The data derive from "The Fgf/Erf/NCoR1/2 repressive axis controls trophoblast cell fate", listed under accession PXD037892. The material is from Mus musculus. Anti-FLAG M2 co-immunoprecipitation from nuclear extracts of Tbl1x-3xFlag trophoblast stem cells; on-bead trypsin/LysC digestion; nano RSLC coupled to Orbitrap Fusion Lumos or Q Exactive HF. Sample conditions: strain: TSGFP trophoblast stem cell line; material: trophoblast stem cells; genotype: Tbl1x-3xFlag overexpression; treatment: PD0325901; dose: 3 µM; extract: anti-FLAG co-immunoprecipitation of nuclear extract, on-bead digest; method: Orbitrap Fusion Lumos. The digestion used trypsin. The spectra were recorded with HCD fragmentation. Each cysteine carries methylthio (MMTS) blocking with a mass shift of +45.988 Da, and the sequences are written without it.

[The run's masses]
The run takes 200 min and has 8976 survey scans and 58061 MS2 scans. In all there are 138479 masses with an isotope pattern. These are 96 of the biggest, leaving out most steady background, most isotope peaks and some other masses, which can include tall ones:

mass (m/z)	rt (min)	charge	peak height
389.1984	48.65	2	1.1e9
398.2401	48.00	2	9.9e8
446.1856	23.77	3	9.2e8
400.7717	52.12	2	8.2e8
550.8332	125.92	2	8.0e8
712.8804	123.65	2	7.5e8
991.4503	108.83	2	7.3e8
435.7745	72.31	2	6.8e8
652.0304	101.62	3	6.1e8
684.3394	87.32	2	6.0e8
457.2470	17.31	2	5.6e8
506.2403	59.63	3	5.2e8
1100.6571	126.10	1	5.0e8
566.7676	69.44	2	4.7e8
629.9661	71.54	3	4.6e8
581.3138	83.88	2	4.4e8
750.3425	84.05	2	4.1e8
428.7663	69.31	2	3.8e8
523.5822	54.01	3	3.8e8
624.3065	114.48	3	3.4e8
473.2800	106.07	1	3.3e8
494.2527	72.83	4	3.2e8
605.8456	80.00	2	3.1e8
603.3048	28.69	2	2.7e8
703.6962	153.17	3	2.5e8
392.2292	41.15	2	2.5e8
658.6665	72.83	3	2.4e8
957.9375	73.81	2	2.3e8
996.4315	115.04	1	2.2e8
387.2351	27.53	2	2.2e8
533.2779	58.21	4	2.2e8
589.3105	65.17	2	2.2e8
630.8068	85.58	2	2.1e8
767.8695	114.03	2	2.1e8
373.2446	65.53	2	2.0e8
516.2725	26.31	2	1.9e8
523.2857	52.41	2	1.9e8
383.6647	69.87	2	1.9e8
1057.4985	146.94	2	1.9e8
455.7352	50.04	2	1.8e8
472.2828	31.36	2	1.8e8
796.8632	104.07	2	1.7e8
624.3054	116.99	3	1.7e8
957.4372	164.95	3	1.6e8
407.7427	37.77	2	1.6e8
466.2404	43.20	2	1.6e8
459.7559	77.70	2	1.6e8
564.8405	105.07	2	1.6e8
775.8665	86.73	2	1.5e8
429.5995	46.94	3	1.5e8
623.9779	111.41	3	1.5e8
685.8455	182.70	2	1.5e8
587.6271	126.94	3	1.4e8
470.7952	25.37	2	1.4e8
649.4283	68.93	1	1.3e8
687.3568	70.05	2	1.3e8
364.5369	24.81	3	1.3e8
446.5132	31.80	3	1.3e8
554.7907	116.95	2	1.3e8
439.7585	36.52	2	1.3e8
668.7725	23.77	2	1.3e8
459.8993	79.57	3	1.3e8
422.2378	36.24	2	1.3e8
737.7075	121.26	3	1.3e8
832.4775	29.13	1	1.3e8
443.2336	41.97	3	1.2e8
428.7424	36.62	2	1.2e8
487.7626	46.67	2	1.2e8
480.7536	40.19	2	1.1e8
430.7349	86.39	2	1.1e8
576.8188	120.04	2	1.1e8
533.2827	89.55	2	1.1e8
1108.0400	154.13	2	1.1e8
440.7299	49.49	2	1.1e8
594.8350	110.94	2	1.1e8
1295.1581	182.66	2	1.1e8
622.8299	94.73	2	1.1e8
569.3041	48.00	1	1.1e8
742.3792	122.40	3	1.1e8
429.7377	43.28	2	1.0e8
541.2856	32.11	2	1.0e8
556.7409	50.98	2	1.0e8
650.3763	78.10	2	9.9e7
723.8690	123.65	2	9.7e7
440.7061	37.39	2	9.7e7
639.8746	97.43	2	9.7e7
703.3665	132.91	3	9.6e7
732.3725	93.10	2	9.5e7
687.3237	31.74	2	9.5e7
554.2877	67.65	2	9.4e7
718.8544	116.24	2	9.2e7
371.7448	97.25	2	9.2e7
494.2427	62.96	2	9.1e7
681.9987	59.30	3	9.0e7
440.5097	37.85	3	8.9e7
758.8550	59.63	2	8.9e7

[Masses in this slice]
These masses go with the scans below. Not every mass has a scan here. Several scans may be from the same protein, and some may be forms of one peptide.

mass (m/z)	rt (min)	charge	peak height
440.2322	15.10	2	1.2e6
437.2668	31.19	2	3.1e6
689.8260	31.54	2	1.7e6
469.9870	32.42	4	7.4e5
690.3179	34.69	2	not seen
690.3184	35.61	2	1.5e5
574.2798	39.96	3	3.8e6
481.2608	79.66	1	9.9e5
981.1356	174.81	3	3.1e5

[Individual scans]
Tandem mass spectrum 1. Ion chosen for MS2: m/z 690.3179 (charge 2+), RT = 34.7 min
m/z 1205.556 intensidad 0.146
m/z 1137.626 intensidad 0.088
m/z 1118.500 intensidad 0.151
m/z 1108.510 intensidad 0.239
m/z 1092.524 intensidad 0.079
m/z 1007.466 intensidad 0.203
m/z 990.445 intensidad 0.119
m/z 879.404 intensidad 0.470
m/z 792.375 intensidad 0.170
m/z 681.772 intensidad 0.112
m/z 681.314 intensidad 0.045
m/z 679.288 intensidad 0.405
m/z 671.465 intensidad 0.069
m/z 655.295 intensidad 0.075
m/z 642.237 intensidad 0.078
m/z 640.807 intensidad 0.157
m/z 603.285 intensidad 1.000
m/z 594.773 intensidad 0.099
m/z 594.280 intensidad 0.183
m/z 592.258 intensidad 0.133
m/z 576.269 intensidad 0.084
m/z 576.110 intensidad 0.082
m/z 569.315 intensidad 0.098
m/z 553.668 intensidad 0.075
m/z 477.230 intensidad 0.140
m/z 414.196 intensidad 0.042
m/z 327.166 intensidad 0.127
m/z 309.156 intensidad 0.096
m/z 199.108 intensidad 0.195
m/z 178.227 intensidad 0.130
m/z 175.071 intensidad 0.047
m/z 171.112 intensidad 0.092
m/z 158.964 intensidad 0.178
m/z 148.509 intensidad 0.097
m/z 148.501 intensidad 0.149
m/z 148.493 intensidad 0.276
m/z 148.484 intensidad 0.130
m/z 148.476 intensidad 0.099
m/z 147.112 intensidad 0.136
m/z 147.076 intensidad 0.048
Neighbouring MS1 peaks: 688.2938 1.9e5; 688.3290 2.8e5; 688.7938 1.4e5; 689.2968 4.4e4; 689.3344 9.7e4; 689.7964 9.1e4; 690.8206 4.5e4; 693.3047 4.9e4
Proposed peptides:
* SSPTQSLSN(deam)SNEK | 90%
* SSPTQSLSNSN(deam)EK | 5%
Source protein: Proliferation marker protein Ki-67 (Mki67, E9PVX6)
Interpreted peaks, taking the likeliest candidate:
- 147.11: y1
- 477.23: y4
- 592.26: y5
- 679.29: y6
- 792.38: y7
- 879.40: y8
- 1007.47: y9
- 1108.51: y10
- 1205.56: y11
- 603.29: y11(2+)
- 175.07: b2
- 990.45: b10
- 594.28: y11-H2O(2+)
- 594.77: y11-NH3(2+)
- 147.08: a2
- 681.31: prec-H2O(2+)
- 171.11: int. PT-CO
- 199.11: int. PT
- 309.16: int. PTQ-H2O
- 327.17: int. PTQ
- 414.20: int. SPTQ

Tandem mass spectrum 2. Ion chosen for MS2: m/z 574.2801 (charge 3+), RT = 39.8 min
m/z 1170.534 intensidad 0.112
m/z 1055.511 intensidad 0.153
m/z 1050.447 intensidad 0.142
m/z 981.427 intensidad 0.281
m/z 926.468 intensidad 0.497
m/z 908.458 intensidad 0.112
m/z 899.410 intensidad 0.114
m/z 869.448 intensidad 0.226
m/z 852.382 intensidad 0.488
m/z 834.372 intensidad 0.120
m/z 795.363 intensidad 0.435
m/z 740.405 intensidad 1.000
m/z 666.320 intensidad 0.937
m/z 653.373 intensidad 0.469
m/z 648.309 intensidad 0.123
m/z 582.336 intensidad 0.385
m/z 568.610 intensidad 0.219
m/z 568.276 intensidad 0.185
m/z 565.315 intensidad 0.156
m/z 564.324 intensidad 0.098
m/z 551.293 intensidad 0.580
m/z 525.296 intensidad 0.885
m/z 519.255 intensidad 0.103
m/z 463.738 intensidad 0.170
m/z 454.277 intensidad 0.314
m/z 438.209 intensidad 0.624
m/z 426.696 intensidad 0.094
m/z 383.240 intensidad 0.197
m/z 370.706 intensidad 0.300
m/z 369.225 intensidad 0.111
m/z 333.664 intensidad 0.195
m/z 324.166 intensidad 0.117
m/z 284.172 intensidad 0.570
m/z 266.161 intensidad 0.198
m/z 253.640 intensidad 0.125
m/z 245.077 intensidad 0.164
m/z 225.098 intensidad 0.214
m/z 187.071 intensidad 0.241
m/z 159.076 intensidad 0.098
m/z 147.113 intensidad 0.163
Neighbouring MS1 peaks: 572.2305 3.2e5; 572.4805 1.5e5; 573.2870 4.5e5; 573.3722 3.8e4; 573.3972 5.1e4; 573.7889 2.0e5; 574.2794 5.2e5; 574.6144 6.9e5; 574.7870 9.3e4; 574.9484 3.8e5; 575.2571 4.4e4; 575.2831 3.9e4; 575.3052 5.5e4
Proposed peptides:
* HSVNLDEGESAQAVHK | 99%
Source protein: Proliferation marker protein Ki-67 (Mki67, E9PVX6)
Interpreted peaks:
- 147.11: y1
- 284.17: y2
- 383.24: y3
- 454.28: y4
- 582.34: y5
- 653.37: y6
- 740.41: y7
- 370.71: y7(2+)
- 869.45: y8
- 926.47: y9
- 463.74: y9(2+)
- 1055.51: y10
- 1170.53: y11
- 225.10: b2
- 324.17: b3
- 438.21: b4
- 551.29: b5
- 666.32: b6
- 333.66: b6(2+)
- 795.36: b7
- 852.38: b8
- 426.70: b8(2+)
- 981.43: b9
- 266.16: y2-H2O
- 565.32: y5-NH3
- 908.46: y9-H2O
- 519.26: y10-H2O(2+)
- 648.31: b6-H2O
- 834.37: b8-H2O
- 1050.45: b10-H2O
- 568.28: prec-H2O(3+)
- 568.61: prec-NH3(3+)
- 159.08: int. SA
- 187.07: int. EG
- 245.08: int. DE

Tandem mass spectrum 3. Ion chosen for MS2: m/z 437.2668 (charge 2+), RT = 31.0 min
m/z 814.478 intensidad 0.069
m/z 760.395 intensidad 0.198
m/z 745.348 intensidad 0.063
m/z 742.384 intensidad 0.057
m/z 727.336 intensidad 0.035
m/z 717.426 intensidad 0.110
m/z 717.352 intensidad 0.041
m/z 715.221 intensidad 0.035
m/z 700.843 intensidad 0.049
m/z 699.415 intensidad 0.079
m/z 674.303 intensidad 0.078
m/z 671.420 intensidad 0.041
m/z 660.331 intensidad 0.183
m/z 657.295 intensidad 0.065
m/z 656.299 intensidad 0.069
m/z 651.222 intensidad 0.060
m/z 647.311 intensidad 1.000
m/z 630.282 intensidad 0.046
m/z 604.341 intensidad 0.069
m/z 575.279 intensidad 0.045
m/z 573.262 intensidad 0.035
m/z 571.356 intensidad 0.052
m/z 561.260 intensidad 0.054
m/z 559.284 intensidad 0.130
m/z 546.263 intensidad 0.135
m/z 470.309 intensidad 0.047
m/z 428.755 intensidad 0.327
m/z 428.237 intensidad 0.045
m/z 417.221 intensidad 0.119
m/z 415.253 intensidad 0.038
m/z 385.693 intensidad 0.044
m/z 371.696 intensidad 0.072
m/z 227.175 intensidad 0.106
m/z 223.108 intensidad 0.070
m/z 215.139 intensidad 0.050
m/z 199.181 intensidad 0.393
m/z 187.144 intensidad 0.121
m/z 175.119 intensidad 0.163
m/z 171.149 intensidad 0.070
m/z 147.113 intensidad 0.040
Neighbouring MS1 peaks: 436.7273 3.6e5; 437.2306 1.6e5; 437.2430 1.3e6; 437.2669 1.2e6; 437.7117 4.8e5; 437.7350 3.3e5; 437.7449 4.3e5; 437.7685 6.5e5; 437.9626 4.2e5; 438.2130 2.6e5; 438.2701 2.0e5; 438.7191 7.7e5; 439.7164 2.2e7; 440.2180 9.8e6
Proposed peptides:
* RLSLTQR | 99%
Source protein: Proliferation marker protein Ki-67 (Mki67, E9PVX6)
Interpreted peaks:
- 175.12: y1
- 604.34: y5
- 717.43: y6
- 470.31: b4
- 571.36: b5
- 699.42: b6
- 671.42: a6
- 428.76: prec-NH3(2+)

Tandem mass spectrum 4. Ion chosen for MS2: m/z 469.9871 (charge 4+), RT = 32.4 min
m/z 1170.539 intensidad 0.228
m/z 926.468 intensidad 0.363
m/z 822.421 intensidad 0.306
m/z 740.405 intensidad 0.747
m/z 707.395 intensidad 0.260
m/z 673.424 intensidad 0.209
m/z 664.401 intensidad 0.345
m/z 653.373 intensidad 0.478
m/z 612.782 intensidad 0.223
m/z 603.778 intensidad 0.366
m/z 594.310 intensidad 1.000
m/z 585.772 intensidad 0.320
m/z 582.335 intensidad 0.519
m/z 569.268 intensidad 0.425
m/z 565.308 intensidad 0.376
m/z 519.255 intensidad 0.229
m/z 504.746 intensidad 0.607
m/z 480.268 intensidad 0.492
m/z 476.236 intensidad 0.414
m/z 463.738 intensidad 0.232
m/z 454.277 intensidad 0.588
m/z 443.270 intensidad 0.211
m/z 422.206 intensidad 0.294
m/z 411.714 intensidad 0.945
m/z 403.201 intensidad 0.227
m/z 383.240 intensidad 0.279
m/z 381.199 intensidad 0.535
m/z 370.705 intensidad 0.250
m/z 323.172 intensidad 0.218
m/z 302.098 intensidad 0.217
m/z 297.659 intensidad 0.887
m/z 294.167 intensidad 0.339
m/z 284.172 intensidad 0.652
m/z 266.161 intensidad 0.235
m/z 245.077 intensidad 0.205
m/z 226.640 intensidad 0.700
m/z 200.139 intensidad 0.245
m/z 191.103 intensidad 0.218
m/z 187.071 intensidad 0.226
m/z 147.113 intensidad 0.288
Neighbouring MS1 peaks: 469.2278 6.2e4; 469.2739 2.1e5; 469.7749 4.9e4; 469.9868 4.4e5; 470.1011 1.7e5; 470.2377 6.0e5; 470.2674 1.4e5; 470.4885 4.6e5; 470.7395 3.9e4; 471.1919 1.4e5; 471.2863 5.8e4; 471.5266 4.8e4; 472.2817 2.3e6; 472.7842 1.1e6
Relative to scan 2, the neutral mass is about 156.10 Da heavier. Shared peaks include that scan's y4, y5, y6, y7, y7(2+), y9, y9(2+) and y11. Shifted by that mass: that scan's b2 to 381.20 (b3 here), b3 to 480.27 (b4 here), b4 to 594.31 (b5 here), b5 to 707.40 (b6 here), b6 to 822.42 (b7 here).
Proposed peptides:
* RHSVNLDEGESAQAVHK | 99%
Source protein: Proliferation marker protein Ki-67 (Mki67, E9PVX6)
Interpreted peaks:
- 147.11: y1
- 284.17: y2
- 383.24: y3
- 454.28: y4
- 582.34: y5
- 653.37: y6
- 740.41: y7
- 370.71: y7(2+)
- 926.47: y9
- 463.74: y9(2+)
- 1170.54: y11
- 585.77: y11(2+)
- 294.17: b2
- 381.20: b3
- 191.10: b3(2+)
- 480.27: b4
- 594.31: b5
- 297.66: b5(2+)
- 707.40: b6
- 822.42: b7
- 411.71: b7(2+)
- 476.24: b8(2+)
- 504.75: b9(2+)
- 569.27: b10(2+)
- 612.78: b11(2+)
- 266.16: y2-H2O
- 565.31: y5-NH3
- 519.26: y10-H2O(2+)
- 403.20: b7-NH3(2+)
- 603.78: b11-H2O(2+)
- 187.07: int. EG
- 245.08: int. DE
- 302.10: int. DEG

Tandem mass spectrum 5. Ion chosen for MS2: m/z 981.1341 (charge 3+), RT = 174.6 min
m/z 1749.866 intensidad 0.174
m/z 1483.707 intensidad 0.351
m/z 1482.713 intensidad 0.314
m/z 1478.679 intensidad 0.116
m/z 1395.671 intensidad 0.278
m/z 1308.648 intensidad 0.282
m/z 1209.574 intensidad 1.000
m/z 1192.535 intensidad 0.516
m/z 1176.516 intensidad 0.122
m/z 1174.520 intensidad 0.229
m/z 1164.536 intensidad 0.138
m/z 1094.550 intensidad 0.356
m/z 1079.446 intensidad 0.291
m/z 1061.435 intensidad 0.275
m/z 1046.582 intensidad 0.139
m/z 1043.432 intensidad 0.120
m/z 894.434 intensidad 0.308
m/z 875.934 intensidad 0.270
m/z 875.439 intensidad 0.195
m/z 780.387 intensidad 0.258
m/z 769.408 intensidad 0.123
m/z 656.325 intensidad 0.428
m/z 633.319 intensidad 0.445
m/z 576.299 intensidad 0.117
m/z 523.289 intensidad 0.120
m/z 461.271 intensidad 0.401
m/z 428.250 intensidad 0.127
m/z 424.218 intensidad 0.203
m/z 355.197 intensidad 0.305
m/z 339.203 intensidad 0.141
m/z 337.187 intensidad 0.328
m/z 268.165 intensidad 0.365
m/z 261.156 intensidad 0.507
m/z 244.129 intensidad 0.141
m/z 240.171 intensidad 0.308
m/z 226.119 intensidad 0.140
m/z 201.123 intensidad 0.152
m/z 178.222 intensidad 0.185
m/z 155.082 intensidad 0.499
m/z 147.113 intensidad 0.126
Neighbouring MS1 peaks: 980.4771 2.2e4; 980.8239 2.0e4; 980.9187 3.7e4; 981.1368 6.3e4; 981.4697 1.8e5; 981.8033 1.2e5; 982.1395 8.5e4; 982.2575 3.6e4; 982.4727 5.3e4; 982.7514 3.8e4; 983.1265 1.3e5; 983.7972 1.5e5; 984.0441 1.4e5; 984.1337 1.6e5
Proposed peptides:
* LATAAEQTCSGLPGLSSVDISNFGDSINK | 99%
Source protein: Proliferation marker protein Ki-67 (Mki67, E9PVX6)
Interpreted peaks:
- 147.11: y1
- 261.16: y2
- 461.27: y4
- 576.30: y5
- 633.32: y6
- 780.39: y7
- 894.43: y8
- 1094.55: y10
- 1209.57: y11
- 1308.65: y12
- 1395.67: y13
- 1482.71: y14
- 1749.87: y17
- 875.44: y17(2+)
- 428.25: b5
- 1079.45: b11
- 1192.54: b12
- 244.13: y2-NH3
- 268.17: b3-H2O
- 339.20: b4-H2O
- 1061.44: b11-H2O
- 1174.52: b12-H2O
- 1164.54: a12
- 155.08: int. PG
- 201.12: int. LS
- 355.20: int. SGLP
- 875.93: y17(2+) isotope
- 1483.71: y14 isotope

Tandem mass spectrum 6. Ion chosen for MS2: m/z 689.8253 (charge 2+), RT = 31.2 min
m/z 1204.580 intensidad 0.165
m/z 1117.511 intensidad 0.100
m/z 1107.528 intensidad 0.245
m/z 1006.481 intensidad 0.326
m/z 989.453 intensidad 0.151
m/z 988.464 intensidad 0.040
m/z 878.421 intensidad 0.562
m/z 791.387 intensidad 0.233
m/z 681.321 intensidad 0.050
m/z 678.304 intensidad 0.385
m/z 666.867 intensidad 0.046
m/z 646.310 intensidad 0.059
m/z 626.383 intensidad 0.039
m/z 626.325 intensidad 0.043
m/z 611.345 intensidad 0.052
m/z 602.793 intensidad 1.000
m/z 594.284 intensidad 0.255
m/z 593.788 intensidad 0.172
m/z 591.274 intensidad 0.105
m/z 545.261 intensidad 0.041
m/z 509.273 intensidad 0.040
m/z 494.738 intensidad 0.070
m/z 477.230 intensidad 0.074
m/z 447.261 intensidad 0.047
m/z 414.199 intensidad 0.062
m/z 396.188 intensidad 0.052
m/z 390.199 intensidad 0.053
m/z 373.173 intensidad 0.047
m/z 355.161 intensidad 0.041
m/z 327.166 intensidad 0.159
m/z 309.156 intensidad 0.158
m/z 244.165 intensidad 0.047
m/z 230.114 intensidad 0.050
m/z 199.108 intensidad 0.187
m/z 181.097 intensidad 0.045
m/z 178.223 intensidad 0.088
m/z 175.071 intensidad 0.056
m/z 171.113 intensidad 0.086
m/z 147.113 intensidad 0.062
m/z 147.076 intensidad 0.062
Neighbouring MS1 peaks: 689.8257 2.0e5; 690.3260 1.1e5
Against scan 1, the neutral mass is about 0.99 Da lighter. The peaks in common include scan 1's b2, y1 and y4. Moved by the same mass: that scan's b10 to 989.45, y5 to 591.27, y6 to 678.30, y7 to 791.39, y8 to 878.42.
Proposed peptides:
* SSPTQSLSNSNEK | 99%
Source protein: Proliferation marker protein Ki-67 (Mki67, E9PVX6)
Interpreted peaks:
- 147.11: y1
- 390.20: y3
- 477.23: y4
- 591.27: y5
- 678.30: y6
- 791.39: y7
- 878.42: y8
- 1006.48: y9
- 1107.53: y10
- 1204.58: y11
- 602.79: y11(2+)
- 646.31: y12(2+)
- 175.07: b2
- 373.17: b4
- 989.45: b10
- 988.46: y9-H2O
- 494.74: y9-H2O(2+)
- 545.26: y10-H2O(2+)
- 593.79: y11-H2O(2+)
- 594.28: y11-NH3(2+)
- 355.16: b4-H2O
- 147.08: a2
- 171.11: int. PT-CO
- 181.10: int. PT-H2O
- 199.11: int. PT
- 230.11: int. TQ
- 309.16: int. PTQ-H2O
- 327.17: int. PTQ
- 414.20: int. SPTQ

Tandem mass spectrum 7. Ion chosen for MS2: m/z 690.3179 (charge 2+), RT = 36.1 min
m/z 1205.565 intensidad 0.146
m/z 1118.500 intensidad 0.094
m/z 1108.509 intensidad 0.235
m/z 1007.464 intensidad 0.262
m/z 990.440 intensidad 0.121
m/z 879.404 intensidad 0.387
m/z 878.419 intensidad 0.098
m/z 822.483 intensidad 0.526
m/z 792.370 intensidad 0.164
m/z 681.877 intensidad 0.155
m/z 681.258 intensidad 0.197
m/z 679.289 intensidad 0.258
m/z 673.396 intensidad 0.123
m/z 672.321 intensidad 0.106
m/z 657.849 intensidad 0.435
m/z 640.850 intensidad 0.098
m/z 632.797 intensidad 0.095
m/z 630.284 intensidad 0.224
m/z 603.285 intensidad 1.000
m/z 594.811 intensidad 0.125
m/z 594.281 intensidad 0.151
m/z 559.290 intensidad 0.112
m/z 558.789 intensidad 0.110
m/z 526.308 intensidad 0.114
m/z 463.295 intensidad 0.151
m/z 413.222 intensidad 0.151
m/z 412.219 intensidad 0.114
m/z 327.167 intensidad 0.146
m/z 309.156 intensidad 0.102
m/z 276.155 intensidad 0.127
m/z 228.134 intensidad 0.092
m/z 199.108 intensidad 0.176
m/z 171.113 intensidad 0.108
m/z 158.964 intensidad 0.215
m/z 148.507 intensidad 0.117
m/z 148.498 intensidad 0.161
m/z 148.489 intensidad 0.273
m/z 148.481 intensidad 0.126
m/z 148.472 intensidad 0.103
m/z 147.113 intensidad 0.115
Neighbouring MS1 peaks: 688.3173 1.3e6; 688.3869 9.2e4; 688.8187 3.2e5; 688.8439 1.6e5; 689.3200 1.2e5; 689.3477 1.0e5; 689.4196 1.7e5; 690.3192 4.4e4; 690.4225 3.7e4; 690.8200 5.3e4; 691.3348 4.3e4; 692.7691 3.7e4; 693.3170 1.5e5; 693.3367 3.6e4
The same precursor as scan 1. A modification may sit on another residue here, which would move the fragments between the two sites. Recurring here: scan 1's y1, y6, y7, y8, y9, y10, y11 and y11(2+).
Proposed peptides:
* SSPTQSLSNSN(deam)EK | 95%
Source protein: Proliferation marker protein Ki-67 (Mki67, E9PVX6)
Interpreted peaks:
- 147.11: y1
- 276.16: y2
- 679.29: y6
- 792.37: y7
- 879.40: y8
- 1007.46: y9
- 1108.51: y10
- 1205.57: y11
- 603.29: y11(2+)
- 990.44: y9-NH3
- 594.28: y11-H2O(2+)
- 309.16: int. PTQ-H2O
- 327.17: int. PTQ

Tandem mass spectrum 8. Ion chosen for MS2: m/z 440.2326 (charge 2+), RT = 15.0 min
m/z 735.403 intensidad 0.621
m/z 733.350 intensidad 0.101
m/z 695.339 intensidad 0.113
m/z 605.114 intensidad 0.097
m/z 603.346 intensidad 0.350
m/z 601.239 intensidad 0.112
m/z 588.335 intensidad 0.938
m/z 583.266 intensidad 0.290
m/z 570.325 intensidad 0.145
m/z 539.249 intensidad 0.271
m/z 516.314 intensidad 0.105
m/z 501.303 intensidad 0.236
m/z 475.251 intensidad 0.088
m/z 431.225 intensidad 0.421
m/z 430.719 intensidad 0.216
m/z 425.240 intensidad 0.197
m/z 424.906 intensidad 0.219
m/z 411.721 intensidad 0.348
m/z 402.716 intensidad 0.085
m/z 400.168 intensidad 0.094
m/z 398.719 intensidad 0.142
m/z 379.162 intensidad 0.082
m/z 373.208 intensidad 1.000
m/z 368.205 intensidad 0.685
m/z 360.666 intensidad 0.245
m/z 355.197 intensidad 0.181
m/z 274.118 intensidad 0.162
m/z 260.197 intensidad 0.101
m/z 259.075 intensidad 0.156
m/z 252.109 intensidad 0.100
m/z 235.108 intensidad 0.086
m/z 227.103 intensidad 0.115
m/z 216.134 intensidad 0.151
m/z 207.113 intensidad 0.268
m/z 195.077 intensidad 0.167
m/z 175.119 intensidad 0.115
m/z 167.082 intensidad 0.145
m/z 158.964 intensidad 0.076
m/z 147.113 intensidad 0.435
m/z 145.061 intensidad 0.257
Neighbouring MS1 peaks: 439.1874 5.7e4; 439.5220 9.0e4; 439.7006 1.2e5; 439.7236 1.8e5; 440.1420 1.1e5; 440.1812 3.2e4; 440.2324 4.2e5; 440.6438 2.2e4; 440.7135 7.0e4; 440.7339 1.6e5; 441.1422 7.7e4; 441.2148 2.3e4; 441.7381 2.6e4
Proposed peptides:
* GSFSKPEK | 99%
Source protein: Proliferation marker protein Ki-67 (Mki67, E9PVX6)
Interpreted peaks:
- 147.11: y1
- 373.21: y3
- 501.30: y4
- 588.34: y5
- 735.40: y6
- 368.21: y6(2+)
- 411.72: y7(2+)
- 145.06: b2
- 379.16: b4
- 733.35: b7
- 355.20: y3-H2O
- 570.33: y5-H2O
- 402.72: y7-H2O(2+)
- 274.12: b3-H2O
- 431.23: prec-H2O(2+)
- 207.11: int. SF-CO
- 216.13: int. SK
- 227.10: int. PE
- 235.11: int. SF

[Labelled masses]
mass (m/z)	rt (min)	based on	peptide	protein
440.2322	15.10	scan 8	GSFSKPEK	Mki67
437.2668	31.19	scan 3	RLSLTQR	Mki67
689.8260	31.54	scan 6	SSPTQSLSNSNEK	Mki67
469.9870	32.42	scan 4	RHSVNLDEGESAQAVHK	Mki67
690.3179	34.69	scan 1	SSPTQSLSN(deam)SNEK (site uncertain)	Mki67
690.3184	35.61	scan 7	SSPTQSLSNSN(deam)EK	Mki67
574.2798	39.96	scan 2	HSVNLDEGESAQAVHK	Mki67
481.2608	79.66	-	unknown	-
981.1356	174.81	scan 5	LATAAEQTCSGLPGLSSVDISNFGDSINK	Mki67

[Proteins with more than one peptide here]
- Scans 1, 2, 3, 4, 5, 6, 7 and 8: 6 peptides of Proliferation marker protein Ki-67 (Mki67, E9PVX6). These scans cover residues 212-224, 335-351, 402-408 and 419-455 of its 3177 residues.